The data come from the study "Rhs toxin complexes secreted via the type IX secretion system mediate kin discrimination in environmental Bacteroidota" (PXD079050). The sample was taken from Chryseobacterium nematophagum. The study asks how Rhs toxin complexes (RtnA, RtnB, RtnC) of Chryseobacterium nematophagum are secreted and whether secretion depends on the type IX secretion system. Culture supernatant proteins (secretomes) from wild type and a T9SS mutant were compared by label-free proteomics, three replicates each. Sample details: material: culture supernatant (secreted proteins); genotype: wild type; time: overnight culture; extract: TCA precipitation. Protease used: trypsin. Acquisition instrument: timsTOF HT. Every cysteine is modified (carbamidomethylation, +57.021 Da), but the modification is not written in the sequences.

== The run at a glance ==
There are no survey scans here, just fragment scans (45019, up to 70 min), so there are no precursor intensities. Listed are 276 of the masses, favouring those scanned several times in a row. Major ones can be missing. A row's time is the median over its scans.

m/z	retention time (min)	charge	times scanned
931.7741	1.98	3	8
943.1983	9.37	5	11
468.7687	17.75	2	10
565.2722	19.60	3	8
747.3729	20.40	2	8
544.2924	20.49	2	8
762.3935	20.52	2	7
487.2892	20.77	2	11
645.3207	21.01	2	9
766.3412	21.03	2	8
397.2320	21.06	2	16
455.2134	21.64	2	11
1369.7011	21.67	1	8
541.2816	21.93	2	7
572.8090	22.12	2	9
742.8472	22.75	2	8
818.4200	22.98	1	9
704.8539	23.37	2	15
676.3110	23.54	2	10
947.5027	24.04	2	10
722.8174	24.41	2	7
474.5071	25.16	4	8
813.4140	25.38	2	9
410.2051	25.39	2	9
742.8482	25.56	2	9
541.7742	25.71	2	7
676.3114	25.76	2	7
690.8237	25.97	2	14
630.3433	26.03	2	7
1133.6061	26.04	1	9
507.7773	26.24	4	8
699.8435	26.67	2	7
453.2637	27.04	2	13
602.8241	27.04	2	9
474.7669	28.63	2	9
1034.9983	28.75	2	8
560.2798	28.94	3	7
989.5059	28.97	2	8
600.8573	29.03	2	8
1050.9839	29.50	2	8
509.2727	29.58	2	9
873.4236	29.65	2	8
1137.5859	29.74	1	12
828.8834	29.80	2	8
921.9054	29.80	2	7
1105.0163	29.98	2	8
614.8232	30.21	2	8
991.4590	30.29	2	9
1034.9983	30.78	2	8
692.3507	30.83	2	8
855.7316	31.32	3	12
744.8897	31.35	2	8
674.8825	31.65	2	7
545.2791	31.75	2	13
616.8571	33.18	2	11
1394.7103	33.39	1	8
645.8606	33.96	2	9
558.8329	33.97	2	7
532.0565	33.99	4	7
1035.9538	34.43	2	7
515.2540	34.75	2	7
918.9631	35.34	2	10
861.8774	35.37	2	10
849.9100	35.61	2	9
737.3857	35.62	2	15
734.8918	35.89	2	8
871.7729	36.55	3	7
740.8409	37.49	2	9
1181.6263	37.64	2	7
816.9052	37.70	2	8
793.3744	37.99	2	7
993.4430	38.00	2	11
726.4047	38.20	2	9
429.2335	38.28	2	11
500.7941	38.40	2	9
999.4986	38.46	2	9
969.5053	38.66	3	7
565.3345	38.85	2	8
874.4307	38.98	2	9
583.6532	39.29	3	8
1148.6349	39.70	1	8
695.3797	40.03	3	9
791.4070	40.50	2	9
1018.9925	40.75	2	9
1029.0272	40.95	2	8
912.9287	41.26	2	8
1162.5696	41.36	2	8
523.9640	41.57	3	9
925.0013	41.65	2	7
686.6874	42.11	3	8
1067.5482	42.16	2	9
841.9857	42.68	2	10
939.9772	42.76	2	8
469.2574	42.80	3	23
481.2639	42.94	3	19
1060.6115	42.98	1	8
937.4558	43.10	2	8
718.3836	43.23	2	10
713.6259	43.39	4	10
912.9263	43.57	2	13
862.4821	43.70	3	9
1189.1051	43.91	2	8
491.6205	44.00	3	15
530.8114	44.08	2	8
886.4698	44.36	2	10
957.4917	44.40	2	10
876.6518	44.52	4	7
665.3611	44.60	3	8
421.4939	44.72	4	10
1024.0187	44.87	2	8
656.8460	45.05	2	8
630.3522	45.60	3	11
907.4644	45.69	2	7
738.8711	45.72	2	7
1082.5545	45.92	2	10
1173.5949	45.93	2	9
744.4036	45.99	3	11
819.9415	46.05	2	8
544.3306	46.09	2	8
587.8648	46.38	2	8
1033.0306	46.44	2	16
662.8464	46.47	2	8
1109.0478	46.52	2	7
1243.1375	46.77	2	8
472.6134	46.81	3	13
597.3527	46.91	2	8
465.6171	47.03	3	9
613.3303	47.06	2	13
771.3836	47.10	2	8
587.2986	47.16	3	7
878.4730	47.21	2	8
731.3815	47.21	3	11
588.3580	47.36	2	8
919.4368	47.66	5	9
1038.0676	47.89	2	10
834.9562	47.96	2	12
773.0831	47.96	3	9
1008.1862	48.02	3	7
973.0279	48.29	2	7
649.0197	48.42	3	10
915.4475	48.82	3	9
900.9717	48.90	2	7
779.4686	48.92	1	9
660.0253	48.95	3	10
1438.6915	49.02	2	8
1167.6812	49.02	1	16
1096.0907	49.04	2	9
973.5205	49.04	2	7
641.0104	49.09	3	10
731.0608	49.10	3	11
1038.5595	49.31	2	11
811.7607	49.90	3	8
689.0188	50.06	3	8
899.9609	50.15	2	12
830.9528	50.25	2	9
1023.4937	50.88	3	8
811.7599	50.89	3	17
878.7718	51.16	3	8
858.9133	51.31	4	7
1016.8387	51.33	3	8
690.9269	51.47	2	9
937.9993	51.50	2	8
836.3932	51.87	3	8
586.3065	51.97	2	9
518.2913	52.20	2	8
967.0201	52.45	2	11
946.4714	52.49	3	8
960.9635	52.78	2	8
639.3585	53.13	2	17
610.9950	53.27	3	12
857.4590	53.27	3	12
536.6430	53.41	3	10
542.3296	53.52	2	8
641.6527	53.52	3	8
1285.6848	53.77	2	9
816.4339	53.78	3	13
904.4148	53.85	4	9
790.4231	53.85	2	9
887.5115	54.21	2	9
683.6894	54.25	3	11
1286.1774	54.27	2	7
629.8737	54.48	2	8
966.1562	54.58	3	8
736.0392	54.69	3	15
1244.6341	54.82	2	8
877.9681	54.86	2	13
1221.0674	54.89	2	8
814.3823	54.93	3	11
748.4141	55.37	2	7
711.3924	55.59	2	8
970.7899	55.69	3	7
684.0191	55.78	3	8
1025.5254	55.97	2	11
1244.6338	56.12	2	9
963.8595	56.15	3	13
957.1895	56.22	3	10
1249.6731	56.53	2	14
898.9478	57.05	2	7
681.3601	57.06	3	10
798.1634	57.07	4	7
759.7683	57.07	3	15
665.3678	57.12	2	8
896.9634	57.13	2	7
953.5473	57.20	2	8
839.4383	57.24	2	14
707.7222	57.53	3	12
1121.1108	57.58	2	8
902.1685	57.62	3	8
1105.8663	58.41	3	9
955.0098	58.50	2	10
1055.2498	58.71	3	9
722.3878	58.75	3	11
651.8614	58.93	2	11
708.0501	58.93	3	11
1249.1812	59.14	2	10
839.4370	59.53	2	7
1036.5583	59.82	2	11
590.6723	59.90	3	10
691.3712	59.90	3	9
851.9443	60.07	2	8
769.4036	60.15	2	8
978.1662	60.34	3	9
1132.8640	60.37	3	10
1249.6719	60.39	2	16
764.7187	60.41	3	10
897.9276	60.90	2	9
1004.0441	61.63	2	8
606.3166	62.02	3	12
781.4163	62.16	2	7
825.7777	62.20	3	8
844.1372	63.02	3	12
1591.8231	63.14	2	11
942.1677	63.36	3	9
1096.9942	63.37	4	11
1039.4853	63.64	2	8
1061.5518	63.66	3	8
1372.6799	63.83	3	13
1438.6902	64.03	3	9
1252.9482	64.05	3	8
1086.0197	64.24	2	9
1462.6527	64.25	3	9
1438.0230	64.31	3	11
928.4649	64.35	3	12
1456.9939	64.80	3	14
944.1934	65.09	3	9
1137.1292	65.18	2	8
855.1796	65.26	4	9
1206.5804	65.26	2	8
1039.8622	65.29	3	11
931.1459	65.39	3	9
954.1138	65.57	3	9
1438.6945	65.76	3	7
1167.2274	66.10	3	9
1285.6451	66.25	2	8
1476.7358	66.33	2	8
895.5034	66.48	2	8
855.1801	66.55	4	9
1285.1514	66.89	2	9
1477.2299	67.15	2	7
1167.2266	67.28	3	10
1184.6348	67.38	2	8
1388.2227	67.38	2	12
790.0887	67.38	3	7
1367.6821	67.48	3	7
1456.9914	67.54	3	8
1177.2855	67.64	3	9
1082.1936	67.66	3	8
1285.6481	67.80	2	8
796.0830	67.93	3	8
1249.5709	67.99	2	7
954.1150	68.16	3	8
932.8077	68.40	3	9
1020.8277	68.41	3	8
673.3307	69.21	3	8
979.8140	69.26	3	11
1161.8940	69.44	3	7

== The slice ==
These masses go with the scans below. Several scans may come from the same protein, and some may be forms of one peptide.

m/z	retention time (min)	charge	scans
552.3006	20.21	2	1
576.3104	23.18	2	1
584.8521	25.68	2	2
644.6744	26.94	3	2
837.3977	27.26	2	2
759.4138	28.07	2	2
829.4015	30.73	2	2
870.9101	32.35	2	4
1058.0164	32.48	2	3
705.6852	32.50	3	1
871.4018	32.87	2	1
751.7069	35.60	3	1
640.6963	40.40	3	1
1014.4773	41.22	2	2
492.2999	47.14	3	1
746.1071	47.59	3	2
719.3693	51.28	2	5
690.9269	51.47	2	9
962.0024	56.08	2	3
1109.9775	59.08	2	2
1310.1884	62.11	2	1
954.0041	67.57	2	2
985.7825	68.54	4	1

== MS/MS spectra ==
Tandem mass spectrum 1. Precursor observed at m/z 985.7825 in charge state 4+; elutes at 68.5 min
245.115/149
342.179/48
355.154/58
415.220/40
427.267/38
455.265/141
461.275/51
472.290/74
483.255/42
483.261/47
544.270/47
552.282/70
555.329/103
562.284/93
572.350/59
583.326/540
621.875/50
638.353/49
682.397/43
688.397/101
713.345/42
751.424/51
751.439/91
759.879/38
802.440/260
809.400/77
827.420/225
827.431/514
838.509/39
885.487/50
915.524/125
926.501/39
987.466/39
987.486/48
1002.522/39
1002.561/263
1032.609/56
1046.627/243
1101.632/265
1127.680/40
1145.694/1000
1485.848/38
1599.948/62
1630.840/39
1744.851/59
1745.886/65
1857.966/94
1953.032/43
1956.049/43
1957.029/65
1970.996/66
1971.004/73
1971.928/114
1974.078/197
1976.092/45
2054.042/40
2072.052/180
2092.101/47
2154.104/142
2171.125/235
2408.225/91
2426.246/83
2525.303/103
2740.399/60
Likeliest peptide: FATIEPASNVEKTEINIVDVPSAVQSVVSLNNINSLK
Estimated confidence: probable
Protein: Insulinase family protein (D1632_15190, A0A3M7L815)
Fragment assignments: 1101.632 y10 | 1002.561 y9 | 802.440 y7 | 2171.125 b20 | 2072.052 b19 | 2154.104 b20-NH3 | 915.524 y8 | 2525.303 b24 | 688.397 y6 | 1857.966 b17 | 562.284 b5 | 2408.225 b23-H2O | 2426.246 b23 | 1957.029 b18 | 1745.886 y33-NH3++ | 2740.399 b26 | 1744.851 b16 | 461.275 y4 | 885.487 y17++ | 342.179 int LNN | 544.270 b5-H2O | 483.255 int PSAVQ | 415.220 int ATIE | 2054.042 b19-H2O | 1630.840 b15 | 926.501 y18-NH3++

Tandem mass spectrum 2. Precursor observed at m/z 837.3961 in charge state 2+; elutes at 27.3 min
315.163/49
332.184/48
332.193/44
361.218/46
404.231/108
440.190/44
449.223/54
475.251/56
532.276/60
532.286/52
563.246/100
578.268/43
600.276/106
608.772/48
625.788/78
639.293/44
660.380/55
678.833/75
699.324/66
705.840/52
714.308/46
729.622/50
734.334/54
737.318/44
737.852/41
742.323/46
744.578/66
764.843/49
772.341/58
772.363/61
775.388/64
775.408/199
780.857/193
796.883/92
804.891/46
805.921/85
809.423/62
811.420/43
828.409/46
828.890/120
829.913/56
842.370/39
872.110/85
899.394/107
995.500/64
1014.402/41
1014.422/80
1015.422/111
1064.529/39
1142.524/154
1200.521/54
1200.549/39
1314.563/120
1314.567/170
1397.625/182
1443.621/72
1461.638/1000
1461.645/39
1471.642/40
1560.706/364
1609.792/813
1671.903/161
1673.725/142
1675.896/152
Likeliest peptide: IVFDGKDGYM[+15.9949]EAQGK
Estimated confidence: confident
Protein: Insulinase family protein (D1632_15190, A0A3M7L815)
Fragment assignments: 1461.638 y13 | 1560.706 y14 | 775.408 b7 | 780.857 y14++ | 1142.524 b10 | 828.890 prec-NH3++ | 1314.563 y12 | 899.394 y8 | 600.276 y11++ | 563.246 b10-NH3++ | 1014.422 y9 | 1443.621 y13-H2O | 995.500 b9 | 532.276 b5 | 772.341 y14-NH3++ | 475.251 b4 | 660.380 b6 | 315.163 y3-NH3 | 332.193 y3 | 842.370 y7

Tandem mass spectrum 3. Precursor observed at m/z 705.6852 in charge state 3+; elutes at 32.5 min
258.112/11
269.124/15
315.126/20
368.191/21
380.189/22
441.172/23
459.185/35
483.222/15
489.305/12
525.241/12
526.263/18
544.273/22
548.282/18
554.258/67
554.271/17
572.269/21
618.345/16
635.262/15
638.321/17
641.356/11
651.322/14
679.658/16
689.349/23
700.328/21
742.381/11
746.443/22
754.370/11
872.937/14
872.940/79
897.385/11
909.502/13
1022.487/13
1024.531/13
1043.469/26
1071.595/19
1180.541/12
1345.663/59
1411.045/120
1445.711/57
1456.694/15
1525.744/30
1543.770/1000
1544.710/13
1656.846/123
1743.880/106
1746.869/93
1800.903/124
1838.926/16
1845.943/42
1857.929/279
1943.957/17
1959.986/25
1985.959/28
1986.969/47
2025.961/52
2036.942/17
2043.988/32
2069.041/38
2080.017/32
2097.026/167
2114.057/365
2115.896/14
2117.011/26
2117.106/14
Likeliest peptide: AGEGGSIPTSYADYKEVSGVK
Estimated confidence: confident
Protein: Insulinase family protein (D1632_15190, A0A3M7L815)
Fragment assignments: 1543.770 y14 | 1857.929 y18 | 1800.903 y17 | 1656.846 y15 | 1743.880 y16 | 554.258 b7-H2O | 1345.663 y12 | 2025.961 y20-H2O | 1986.969 y19 | 459.185 b6 | 2043.988 y20 | 1525.744 y14-H2O | 441.172 b6-H2O | 746.443 y7 | 544.273 a7 | 572.269 b7 | 315.126 b4 | 548.282 y10++ | 618.345 y6 | 909.502 y8 | 1022.487 y20++ | 1024.531 y9 | 489.305 y5 | 258.112 b3

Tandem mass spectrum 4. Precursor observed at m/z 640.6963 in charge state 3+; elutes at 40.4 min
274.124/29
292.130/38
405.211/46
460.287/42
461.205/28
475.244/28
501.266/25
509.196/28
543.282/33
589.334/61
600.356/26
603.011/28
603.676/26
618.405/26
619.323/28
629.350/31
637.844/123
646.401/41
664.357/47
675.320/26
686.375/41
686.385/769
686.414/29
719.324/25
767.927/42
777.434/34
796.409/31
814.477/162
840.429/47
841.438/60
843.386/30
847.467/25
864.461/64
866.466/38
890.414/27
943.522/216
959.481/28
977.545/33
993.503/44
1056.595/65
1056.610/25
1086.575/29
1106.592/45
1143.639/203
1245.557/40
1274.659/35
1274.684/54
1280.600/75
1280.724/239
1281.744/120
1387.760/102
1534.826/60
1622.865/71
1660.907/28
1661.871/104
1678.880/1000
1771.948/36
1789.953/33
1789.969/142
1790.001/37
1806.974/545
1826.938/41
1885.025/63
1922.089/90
Likeliest peptide: LKGSFIMSLEKPETIAR
Estimated confidence: confident
Protein: Insulinase family protein (D1632_15190, A0A3M7L815)
Fragment assignments: 1678.880 y15 | 686.385 y6 | 1806.974 y16 | 943.522 y8 | 1143.639 y10 | 814.477 y7 | 637.844 y11++ | 1661.871 y15-NH3 | 1387.760 y12 | 864.461 b8 | 589.334 y5 | 1534.826 y13 | 1274.684 y11 | 405.211 int GSFI | 1106.592 b10 | 460.287 y4 | 767.927 y13++ | 646.401 b6 | 292.130 int GSF | 777.434 b7 | 1789.953 y16-NH3 | 977.545 b9 | 461.205 int MSLE | 1056.610 y9

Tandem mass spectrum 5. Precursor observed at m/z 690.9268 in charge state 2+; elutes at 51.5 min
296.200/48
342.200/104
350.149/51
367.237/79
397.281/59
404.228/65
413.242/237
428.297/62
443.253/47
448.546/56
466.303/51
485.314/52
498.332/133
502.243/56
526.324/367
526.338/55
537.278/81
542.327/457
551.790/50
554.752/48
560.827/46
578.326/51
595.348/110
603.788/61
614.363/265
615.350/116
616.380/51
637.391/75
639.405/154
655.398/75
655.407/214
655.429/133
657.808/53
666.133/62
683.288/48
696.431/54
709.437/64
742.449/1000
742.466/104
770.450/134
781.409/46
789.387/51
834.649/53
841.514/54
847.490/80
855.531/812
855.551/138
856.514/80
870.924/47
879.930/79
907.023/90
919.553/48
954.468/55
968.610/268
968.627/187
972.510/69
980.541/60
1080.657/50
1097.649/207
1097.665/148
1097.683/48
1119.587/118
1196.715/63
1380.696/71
Likeliest peptide: LAVELISIGGPALK
Estimated confidence: confident
Protein: Damage-inducible protein DinB (D1632_06835, A0A3M7LCU8)
Fragment assignments: 742.449 y8 | 855.531 y9 | 542.327 y6 | 526.324 b5 | 968.610 y10 | 413.242 b4 | 655.407 y7 | 1097.649 y11 | 639.405 b6 | 342.200 int VEL | 1196.715 y12 | 485.314 y5

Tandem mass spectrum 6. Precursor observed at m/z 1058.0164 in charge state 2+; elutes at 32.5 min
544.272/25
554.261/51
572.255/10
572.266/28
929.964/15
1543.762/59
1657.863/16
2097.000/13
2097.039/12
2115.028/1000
Likeliest peptide: AGEGGSIPTSYADYKEVSGVK
Estimated confidence: possible
Protein: Insulinase family protein (D1632_15190, A0A3M7L815), if the peptide is right
Fragment assignments: 2115.028 prec | 1543.762 y14 | 554.261 b7-H2O | 572.266 b7 | 544.272 a7

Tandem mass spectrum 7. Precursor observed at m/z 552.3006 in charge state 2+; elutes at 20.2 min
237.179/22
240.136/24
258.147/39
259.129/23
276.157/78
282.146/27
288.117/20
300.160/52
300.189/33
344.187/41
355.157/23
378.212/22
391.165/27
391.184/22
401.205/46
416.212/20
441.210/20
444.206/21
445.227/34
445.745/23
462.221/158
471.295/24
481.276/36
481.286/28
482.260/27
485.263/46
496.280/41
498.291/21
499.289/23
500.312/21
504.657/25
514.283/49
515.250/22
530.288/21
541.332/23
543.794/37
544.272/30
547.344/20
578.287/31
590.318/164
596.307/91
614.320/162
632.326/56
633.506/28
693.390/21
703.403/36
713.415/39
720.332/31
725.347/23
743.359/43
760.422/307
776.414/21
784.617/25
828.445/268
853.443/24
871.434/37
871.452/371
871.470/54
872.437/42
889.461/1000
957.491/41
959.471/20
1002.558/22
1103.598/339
Likeliest peptide: TIEGLKADEK
Estimated confidence: confident
Protein: Insulinase family protein (D1632_15190, A0A3M7L815)
Fragment assignments: 889.461 y8 | 871.452 y8-H2O | 1103.598 prec | 760.422 y7 | 828.445 b8 | 590.318 y5 | 462.221 y4 | 276.157 y2 | 514.283 b5 | 401.205 b4 | 872.437 y8-NH3 | 957.491 b9 | 344.187 b3 | 496.280 b5-H2O | 258.147 y2-H2O | 713.415 b7 | 543.794 prec-NH3++ | 703.403 y6 | 445.227 y8++ | 259.129 y2-NH3 | 391.184 y3 | 1002.558 y9 | 444.206 y4-H2O

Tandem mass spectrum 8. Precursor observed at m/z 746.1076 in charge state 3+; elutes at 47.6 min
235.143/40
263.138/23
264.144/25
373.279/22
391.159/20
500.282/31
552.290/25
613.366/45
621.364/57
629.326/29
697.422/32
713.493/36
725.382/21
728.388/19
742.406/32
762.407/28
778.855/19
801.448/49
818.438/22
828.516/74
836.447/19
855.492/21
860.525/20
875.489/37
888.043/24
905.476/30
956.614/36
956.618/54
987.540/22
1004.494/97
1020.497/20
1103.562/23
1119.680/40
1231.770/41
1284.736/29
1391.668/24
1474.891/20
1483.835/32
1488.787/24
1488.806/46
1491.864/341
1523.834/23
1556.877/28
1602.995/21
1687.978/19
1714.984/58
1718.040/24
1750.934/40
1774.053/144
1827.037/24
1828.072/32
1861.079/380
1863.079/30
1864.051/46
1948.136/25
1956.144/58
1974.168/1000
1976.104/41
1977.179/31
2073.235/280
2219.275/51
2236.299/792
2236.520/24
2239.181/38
Likeliest peptide: YVISGNKLELYKDNLLLLK
Estimated confidence: confident
Protein: META domain-containing protein (D1632_12950, A0A3M7LAD6)
Fragment assignments: 1974.168 y17 | 2236.299 prec | 1861.079 y16 | 2073.235 y18 | 1774.053 y15 | 828.516 y7 | 1956.144 y17-H2O | 1864.051 b16 | 1750.934 b15 | 1119.680 y9 | 235.143 a2 | 875.489 b8 | 713.493 y6 | 956.614 y8 | 762.407 b7 | 263.138 b2 | 1523.834 b13 | 373.279 y3 | 1602.995 y13 | 1474.891 y12

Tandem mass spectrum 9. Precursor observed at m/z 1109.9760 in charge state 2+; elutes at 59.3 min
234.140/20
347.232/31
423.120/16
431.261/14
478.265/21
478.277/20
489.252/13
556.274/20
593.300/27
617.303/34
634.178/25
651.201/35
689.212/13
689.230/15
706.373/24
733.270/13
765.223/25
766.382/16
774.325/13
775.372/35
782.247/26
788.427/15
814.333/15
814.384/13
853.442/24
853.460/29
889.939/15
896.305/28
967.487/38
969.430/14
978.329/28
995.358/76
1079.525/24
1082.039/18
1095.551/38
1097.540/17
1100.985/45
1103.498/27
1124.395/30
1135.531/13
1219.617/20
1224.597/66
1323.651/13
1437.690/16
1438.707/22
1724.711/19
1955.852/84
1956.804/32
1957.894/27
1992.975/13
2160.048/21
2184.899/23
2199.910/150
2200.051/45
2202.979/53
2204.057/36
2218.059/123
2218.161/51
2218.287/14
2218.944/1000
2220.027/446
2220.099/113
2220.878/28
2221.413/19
Likeliest peptide: MMCNNMNVEQNFLDMISK
Estimated confidence: confident
Protein: META domain-containing protein (D1632_12950, A0A3M7LAD6)
Fragment assignments: 2218.944 prec | 995.358 b8 | 1224.597 y10 | 1100.985 prec-H2O++ | 967.487 y8 | 1095.551 y9 | 651.201 b5 | 347.232 y3 | 1124.395 b9 | 978.329 b8-NH3 | 896.305 b7 | 593.300 y5 | 782.247 b6 | 765.223 b6-NH3 | 634.178 b5-NH3 | 706.373 y6 | 853.442 y7 | 478.265 y4 | 234.140 y2 | 423.120 b3 | 1437.690 y12 | 1323.651 y11

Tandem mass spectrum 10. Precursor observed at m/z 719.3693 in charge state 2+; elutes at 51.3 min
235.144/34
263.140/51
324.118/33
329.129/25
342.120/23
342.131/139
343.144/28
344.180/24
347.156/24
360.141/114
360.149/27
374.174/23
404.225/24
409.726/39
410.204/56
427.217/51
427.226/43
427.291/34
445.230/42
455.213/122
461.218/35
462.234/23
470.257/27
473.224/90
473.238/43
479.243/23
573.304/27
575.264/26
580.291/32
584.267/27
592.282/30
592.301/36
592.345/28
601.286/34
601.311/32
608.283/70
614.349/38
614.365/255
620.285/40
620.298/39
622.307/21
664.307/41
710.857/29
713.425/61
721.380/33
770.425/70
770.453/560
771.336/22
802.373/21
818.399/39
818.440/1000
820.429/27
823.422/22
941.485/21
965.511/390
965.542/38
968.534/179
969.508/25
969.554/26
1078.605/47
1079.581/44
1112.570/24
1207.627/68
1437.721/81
Likeliest peptide: ETELFPELNFAK
Estimated confidence: confident
Protein: Insulinase family protein (D1632_15190, A0A3M7L815)
Fragment assignments: 818.440 y7 | 965.511 y8 | 342.131 b3-H2O | 455.213 b4-H2O | 360.141 b3 | 473.224 b4 | 1437.721 prec | 1207.627 y10 | 1078.605 y9 | 445.230 a4 | 620.298 b5 | 409.726 y7++ | 592.301 a5 | 721.380 y6 | 710.857 prec-NH3++ | 592.345 y5 | 344.180 int TEL | 374.174 int FPE | 462.234 y4-NH3

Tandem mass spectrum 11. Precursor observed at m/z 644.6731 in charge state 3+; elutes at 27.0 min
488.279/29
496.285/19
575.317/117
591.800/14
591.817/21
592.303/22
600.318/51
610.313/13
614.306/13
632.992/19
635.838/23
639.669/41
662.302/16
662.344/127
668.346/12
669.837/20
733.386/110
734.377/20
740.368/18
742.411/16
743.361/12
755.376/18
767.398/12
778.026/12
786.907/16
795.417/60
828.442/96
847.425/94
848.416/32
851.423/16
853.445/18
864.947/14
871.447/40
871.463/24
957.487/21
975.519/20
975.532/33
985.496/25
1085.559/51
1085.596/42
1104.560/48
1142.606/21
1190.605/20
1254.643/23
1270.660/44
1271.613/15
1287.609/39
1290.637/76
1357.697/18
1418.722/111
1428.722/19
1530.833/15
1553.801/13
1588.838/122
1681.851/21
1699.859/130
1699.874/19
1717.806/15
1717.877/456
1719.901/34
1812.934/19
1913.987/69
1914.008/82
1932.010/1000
Compared with scan 7, this peptide measures about 828.41 Da heavier. Recurring here: scan 7's b8 and b9. Moved by the same mass: that scan's y2 to 1104.560 (y10 here), y4 to 1290.637 (y12 here), y5 to 1418.722 (y13 here), y7 to 1588.838 (y15 here), y8 to 1717.877 (y16 here).
Likeliest peptide: TIEGLKADEKNASSIAER
Estimated confidence: confident
Protein: Insulinase family protein (D1632_15190, A0A3M7L815)
Fragment assignments: 1932.010 prec | 1717.877 y16 | 1699.859 y16-H2O | 662.344 y6 | 1588.838 y15 | 575.317 y5 | 1418.722 y13 | 733.386 y7 | 828.442 b8 | 847.425 y8 | 1290.637 y12 | 600.318 b11++ | 1104.560 y10 | 1270.660 b12 | 1085.596 b10 | 488.279 y4 | 635.838 b12++ | 957.487 b9 | 975.519 y9 | 496.285 b5-H2O | 1812.934 y17-H2O | 1357.697 b13 | 591.800 b11-NH3++

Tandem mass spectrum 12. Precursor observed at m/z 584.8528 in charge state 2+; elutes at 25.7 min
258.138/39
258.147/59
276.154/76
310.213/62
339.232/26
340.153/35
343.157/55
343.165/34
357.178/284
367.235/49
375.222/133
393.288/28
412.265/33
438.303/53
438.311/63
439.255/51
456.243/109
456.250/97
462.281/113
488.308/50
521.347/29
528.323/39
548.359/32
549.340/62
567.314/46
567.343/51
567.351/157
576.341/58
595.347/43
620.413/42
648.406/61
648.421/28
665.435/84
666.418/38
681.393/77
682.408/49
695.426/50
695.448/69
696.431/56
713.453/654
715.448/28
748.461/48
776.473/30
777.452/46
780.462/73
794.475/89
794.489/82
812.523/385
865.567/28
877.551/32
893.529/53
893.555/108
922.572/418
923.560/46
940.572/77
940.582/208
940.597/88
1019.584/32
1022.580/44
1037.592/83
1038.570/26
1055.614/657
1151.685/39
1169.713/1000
Likeliest peptide: LDQVKPLVEK
Estimated confidence: confident
Protein: Insulinase family protein (D1632_15190, A0A3M7L815)
Fragment assignments: 1055.614 y9 | 713.453 y6 | 922.572 y8-H2O | 812.523 y7 | 357.178 b3 | 940.582 y8 | 567.351 y5-H2O | 375.222 y3 | 462.281 y8-NH3++ | 456.243 b4 | 893.555 b8 | 794.475 b7 | 1037.592 y9-H2O | 681.393 b6 | 276.154 y2 | 695.448 y6-H2O | 310.213 int PLV | 258.147 y2-H2O | 576.341 prec-NH3++ | 696.431 y6-NH3 | 438.303 int VKPL | 439.255 int PLVE | 488.308 y4 | 777.452 b7-NH3 | 923.560 y8-NH3 | 567.314 b5-NH3 | 1022.580 b9 | 340.153 b3-NH3 | 776.473 b7-H2O | 1038.570 y9-NH3

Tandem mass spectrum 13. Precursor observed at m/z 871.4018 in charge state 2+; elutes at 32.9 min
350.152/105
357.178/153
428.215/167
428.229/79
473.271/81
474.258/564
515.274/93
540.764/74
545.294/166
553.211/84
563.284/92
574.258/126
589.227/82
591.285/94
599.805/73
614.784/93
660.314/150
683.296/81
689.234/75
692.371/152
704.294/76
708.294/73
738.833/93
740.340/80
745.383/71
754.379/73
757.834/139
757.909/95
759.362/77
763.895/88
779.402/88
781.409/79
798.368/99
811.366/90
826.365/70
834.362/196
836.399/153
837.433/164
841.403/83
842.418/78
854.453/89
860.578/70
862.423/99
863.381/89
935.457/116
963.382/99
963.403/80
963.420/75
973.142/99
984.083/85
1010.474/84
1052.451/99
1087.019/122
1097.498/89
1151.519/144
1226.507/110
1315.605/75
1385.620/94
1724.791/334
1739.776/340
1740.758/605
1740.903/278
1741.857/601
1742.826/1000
Likeliest peptide: NIEAYNEESFAPQ[+0.9840]TK
Estimated confidence: probable
Protein: Damage-inducible protein DinB (D1632_06835, A0A3M7LCU8)
Fragment assignments: 474.258 y4 | 834.362 b7 | 428.215 b4 | 545.294 y5 | 357.178 b3 | 692.371 y6 | 1151.519 y10 | 757.834 y13++ | 574.258 b5-NH3 | 591.285 b5 | 1385.620 y12 | 563.284 a5 | 779.402 y7 | 963.403 b8

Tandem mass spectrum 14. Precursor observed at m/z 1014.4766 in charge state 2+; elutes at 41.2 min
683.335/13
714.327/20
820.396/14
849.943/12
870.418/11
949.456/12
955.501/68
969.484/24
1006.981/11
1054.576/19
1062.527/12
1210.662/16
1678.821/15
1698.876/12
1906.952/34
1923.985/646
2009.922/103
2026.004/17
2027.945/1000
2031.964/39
Likeliest peptide: QFMTSEQLLEHWQGHR picked at isotope +1
Estimated confidence: unlikely
Alternatives: QFMTSEQ[+0.9840]LLEHWQGHR (unlikely); Q[+0.9840]FMTSEQLLEHWQGHR (unlikely)
Protein: Damage-inducible protein DinB (D1632_06835, A0A3M7LCU8)
Fragment assignments, assuming the first: 820.396 y6 | 683.335 y5 | 1062.527 y8 | 949.456 y7

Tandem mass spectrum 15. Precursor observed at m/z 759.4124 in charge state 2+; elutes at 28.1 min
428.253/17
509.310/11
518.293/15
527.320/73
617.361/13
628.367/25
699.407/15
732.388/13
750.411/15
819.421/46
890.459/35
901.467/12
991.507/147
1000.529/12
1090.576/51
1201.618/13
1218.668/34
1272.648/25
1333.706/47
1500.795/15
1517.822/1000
Likeliest peptide: AIDKVTASDVSNAVK
Estimated confidence: confident
Protein: Insulinase family protein (D1632_15190, A0A3M7L815)
Fragment assignments: 1517.822 prec | 991.507 y10 | 527.320 b5 | 1090.576 y11 | 1333.706 y13 | 819.421 y8 | 890.459 y9 | 1218.668 y12 | 628.367 b6 | 1272.648 b13 | 428.253 b4 | 699.407 b7 | 750.411 prec-H2O++ | 518.293 y5 | 617.361 y6 | 732.388 y7 | 1201.618 b12 | 901.467 b9 | 1000.529 b10 | 509.310 b5-H2O

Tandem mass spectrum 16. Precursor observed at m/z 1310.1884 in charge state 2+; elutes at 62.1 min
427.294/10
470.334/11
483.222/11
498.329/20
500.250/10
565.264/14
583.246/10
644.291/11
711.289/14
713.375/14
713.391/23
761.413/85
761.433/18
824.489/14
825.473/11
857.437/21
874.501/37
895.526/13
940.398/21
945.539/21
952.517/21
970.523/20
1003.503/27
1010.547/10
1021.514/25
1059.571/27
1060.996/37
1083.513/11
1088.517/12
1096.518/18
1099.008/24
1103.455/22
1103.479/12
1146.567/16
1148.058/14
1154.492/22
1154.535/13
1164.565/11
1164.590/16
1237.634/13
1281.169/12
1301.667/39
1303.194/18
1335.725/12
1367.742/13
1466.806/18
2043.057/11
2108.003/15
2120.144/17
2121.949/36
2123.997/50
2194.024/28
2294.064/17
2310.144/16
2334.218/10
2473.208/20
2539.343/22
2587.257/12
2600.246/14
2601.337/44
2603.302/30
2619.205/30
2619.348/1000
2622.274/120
Likeliest peptide: VDANVTIGSIADQYINAIGGSTALQK
Estimated confidence: probable
Protein: Insulinase family protein (D1632_15190, A0A3M7L815)
Fragment assignments: 2619.348 prec | 761.413 y8 | 1301.667 prec-NH3++ | 874.501 y9 | 1059.571 y11 | 945.539 y10 | 952.517 b10-H2O | 857.437 b9 | 970.523 b10 | 2473.208 b25 | 713.375 b7 | 1335.725 y13 | 2334.218 y23 | 1010.547 y20++

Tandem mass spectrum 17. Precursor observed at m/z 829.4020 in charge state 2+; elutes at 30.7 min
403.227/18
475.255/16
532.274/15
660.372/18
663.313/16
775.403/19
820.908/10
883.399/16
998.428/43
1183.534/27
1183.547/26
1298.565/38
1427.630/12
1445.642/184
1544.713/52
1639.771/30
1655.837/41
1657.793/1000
Against scan 2, the neutral mass is about 15.99 Da lighter. Recurring here: that scan's b4, b5, b6 and b7. Moved by the same mass: scan 2's y8 to 883.399, y9 to 998.428, y12 to 1298.565, y13 to 1445.642, y14 to 1544.713.
Likeliest peptide: IVFDGKDGYMEAQGK
Estimated confidence: confident
Protein: Insulinase family protein (D1632_15190, A0A3M7L815)
Fragment assignments: 1657.793 prec | 1445.642 y13 | 1544.713 y14 | 998.428 y9 | 1298.565 y12 | 1183.547 y11 | 775.403 b7 | 403.227 y4 | 660.372 b6 | 883.399 y8 | 475.255 b4 | 663.313 y6 | 532.274 b5 | 1427.630 y13-H2O

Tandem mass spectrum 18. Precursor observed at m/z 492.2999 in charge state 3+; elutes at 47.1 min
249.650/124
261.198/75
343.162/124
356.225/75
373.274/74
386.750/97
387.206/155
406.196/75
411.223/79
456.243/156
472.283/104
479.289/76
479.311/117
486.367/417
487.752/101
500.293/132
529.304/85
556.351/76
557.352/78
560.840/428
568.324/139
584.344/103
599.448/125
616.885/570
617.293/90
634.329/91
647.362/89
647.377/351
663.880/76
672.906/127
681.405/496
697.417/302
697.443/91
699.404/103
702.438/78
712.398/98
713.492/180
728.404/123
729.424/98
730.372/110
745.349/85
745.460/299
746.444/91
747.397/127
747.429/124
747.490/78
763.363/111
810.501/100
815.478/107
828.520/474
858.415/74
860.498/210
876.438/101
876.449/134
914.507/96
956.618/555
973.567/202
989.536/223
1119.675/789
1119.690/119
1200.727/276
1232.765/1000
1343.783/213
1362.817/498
Against scan 8, the neutral mass is about 761.42 Da lighter. The peaks in common include that scan's y3, y6, y7, y8 and y9.
Likeliest peptide: LELYKDNLLLLK
Estimated confidence: confident
Protein: META domain-containing protein (D1632_12950, A0A3M7LAD6)
Fragment assignments: 1232.765 y10 | 1119.675 y9 | 616.885 y10++ | 956.618 y8 | 681.405 y11++ | 828.520 y7 | 486.367 y4 | 647.377 b5 | 989.536 b8 | 1343.783 y11-H2O | 713.492 y6 | 456.243 int DNLL | 876.449 b7 | 599.448 y5 | 343.162 int DNL | 810.501 y7-H2O | 356.225 b3 | 406.196 int ELY | 373.274 y3

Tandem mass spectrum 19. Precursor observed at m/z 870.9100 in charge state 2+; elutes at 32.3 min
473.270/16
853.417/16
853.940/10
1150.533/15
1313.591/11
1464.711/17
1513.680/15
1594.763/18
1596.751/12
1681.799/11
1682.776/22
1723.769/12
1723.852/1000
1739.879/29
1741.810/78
Likeliest peptide: NIEAYNEESFAPQTK
Estimated confidence: probable
Protein: Damage-inducible protein DinB (D1632_06835, A0A3M7LCU8)
Fragment assignments: 473.270 y4 | 1150.533 y10 | 1513.680 y13 | 1313.591 y11

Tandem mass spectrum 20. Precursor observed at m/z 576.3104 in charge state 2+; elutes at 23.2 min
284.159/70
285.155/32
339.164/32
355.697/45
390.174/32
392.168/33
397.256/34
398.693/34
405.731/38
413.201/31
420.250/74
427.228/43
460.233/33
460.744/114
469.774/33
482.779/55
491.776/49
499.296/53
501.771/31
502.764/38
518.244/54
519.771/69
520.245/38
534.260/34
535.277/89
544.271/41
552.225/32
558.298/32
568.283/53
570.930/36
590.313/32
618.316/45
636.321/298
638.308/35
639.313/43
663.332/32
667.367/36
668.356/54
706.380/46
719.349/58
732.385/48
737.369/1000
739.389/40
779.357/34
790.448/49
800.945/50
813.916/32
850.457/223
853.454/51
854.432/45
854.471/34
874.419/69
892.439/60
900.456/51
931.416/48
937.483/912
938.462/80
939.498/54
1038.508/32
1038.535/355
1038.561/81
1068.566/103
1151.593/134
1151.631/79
Likeliest peptide: ITSITTDATTK
Estimated confidence: confident
Protein: Insulinase family protein (D1632_15190, A0A3M7L815)
Fragment assignments: 737.369 y7 | 937.483 y9 | 1038.535 y10 | 636.321 y6 | 850.457 y8 | 535.277 y5 | 420.250 y4 | 284.159 b3-H2O | 519.771 y10++ | 719.349 y7-H2O | 518.244 y5-NH3 | 732.385 b7 | 618.316 y6-H2O | 460.233 y9-H2O++

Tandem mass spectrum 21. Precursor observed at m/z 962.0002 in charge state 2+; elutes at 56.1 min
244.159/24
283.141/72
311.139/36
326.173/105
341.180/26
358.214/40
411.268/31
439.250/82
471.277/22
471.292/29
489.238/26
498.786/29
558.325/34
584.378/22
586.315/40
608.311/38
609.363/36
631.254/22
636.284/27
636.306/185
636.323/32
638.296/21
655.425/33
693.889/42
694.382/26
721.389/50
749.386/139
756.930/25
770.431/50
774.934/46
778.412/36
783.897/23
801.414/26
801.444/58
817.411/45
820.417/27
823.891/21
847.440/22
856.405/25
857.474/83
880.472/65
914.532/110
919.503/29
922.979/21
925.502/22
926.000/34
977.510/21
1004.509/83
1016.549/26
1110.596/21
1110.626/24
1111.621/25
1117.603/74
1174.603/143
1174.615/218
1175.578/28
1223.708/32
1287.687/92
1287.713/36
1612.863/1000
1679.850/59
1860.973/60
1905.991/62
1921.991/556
Likeliest peptide: YFPEVLGLM[+15.9949]SDAIINPK
Estimated confidence: confident
Protein: Insulinase family protein (D1632_15190, A0A3M7L815)
Fragment assignments: 1612.863 y15 | 1174.615 y11 | 636.306 b5 | 749.386 b6 | 326.173 int PEV | 1287.687 y12 | 857.474 y8 | 1004.509 y9 | 1117.603 y10 | 283.141 a2 | 880.472 y16++ | 1679.850 b15 | 721.389 a6 | 770.431 y7 | 693.889 y13++ | 358.214 y3 | 608.311 a5 | 311.139 b2 | 609.363 int PEVLGL | 655.425 y6 | 1223.708 y12-CH4SO | 919.503 b8 | 471.292 y4 | 341.180 y3-NH3 | 584.378 y5

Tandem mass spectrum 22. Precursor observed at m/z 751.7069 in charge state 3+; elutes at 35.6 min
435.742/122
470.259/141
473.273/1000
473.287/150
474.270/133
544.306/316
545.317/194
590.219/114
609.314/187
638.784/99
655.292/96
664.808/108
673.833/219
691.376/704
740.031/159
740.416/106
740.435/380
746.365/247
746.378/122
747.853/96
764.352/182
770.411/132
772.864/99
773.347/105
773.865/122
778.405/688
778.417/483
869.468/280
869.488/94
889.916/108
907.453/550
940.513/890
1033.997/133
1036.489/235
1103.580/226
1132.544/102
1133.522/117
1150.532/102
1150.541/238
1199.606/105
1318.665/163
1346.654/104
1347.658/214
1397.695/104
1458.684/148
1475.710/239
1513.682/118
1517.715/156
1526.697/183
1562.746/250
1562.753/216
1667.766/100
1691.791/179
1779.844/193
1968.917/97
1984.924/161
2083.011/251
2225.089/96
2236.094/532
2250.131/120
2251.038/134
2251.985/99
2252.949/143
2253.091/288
Relative to scan 19, this peptide measures about 512.29 Da heavier. Recurring here: that scan's y4, y10 and y13.
Likeliest peptide: GIVDKNIEAYNEESFAPQTK
Estimated confidence: confident
Protein: Damage-inducible protein DinB (D1632_06835, A0A3M7LCU8)
Fragment assignments: 473.273 y4 | 940.513 b9 | 691.376 y6 | 778.405 y7 | 907.453 y8 | 740.435 b7 | 544.306 y5 | 869.468 b8 | 2083.011 y18 | 1562.746 b14 | 1475.710 b13 | 1150.541 y10 | 1036.489 y9 | 1103.580 b10 | 673.833 b12++ | 609.314 b11++ | 1691.791 b15-H2O | 1318.665 a12 | 1458.684 b13-NH3 | 1513.682 y13 | 1133.522 y10-NH3 | 773.347 b14-NH3++ | 1199.606 b11-H2O | 1346.654 b12 | 1132.544 y10-H2O | 772.864 b14-H2O++

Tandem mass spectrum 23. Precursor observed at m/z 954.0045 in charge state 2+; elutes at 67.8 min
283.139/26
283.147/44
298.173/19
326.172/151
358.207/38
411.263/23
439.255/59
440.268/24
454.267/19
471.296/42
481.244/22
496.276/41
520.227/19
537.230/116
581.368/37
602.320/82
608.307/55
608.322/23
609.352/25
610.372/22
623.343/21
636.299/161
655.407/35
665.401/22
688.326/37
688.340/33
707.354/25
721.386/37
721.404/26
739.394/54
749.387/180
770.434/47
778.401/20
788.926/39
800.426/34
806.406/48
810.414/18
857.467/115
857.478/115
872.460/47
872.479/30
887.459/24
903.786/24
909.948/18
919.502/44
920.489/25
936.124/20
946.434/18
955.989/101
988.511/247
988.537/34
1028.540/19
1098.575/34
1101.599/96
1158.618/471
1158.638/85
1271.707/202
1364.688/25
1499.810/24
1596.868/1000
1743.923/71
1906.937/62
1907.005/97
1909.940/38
Compared with scan 21, this peptide measures about 15.99 Da lighter. Recurring here: that scan's b5, b6, b8, y3, y4, y7 and y8. Moved by the same mass: that scan's y9 to 988.511, y10 to 1101.599, y11 to 1158.618, y12 to 1271.707, y15 to 1596.868.
Likeliest peptide: YFPEVLGLMSDAIINPK
Estimated confidence: confident
Protein: Insulinase family protein (D1632_15190, A0A3M7L815)
Fragment assignments: 1596.868 y15 | 1158.618 y11 | 988.511 y9 | 1271.707 y12 | 749.387 b6 | 636.299 b5 | 326.172 int PEV | 537.230 b4 | 857.478 y8 | 1907.005 prec | 1101.599 y10 | 1743.923 y16 | 439.255 int PEVL | 608.307 a5 | 806.406 b7 | 770.434 y7 | 919.502 b8 | 283.147 a2 | 471.296 y4 | 496.276 int PEVLG | 358.207 y3 | 721.386 a6 | 655.407 y6 | 872.479 y16++ | 1499.810 y14 | 454.267 y4-NH3

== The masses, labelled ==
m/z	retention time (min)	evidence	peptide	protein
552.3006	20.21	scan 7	TIEGLKADEK	Insulinase family protein (A0A3M7L815)
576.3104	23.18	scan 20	ITSITTDATTK	Insulinase family protein (A0A3M7L815)
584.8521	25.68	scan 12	LDQVKPLVEK	Insulinase family protein (A0A3M7L815)
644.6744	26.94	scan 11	TIEGLKADEKNASSIAER	Insulinase family protein (A0A3M7L815)
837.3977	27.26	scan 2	IVFDGKDGYM[+15.9949]EAQGK	Insulinase family protein (A0A3M7L815)
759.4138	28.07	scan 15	AIDKVTASDVSNAVK	Insulinase family protein (A0A3M7L815)
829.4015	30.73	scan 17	IVFDGKDGYMEAQGK	Insulinase family protein (A0A3M7L815)
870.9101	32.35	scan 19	NIEAYNEESFAPQTK	Damage-inducible protein DinB (A0A3M7LCU8)
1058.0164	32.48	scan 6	AGEGGSIPTSYADYKEVSGVK (uncertain)	Insulinase family protein (A0A3M7L815), if the peptide is right
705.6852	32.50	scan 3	AGEGGSIPTSYADYKEVSGVK	Insulinase family protein (A0A3M7L815)
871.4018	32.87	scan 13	NIEAYNEESFAPQ[+0.9840]TK	Damage-inducible protein DinB (A0A3M7LCU8)
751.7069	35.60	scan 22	GIVDKNIEAYNEESFAPQTK	Damage-inducible protein DinB (A0A3M7LCU8)
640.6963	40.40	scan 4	LKGSFIMSLEKPETIAR	Insulinase family protein (A0A3M7L815)
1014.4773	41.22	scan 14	QFMTSEQLLEHWQGHR picked at isotope +1 (modification uncertain)	Damage-inducible protein DinB (A0A3M7LCU8)
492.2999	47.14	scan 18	LELYKDNLLLLK	META domain-containing protein (A0A3M7LAD6)
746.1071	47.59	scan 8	YVISGNKLELYKDNLLLLK	META domain-containing protein (A0A3M7LAD6)
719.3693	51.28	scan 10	ETELFPELNFAK	Insulinase family protein (A0A3M7L815)
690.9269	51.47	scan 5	LAVELISIGGPALK	Damage-inducible protein DinB (A0A3M7LCU8)
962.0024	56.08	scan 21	YFPEVLGLM[+15.9949]SDAIINPK	Insulinase family protein (A0A3M7L815)
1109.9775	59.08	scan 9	MMCNNMNVEQNFLDMISK	META domain-containing protein (A0A3M7LAD6)
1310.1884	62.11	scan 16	VDANVTIGSIADQYINAIGGSTALQK	Insulinase family protein (A0A3M7L815)
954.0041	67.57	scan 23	YFPEVLGLMSDAIINPK	Insulinase family protein (A0A3M7L815)
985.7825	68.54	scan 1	FATIEPASNVEKTEINIVDVPSAVQSVVSLNNINSLK	Insulinase family protein (A0A3M7L815)

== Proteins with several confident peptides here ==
- Scans 1, 2, 3, 4, 7, 10, 11, 12, 15, 16, 17, 20, 21 and 23: 12 peptides of Insulinase family protein (D1632_15190, A0A3M7L815). These scans cover residues 129-145, 158-175, 228-237, 249-285, 376-392, 413-427, 475-511, 543-557, 572-583 and 625-645 of its 677 residues. Scan 6 may belong here too.
- Scans 5, 13, 14, 19 and 22: 4 peptides of Damage-inducible protein DinB (D1632_06835, A0A3M7LCU8). These scans cover residues 10-25 and 54-87 of its 163 residues.
- Scans 8, 9 and 18: 3 peptides of META domain-containing protein (D1632_12950, A0A3M7LAD6). These scans cover residues 92-109 and 113-131 of its 136 residues.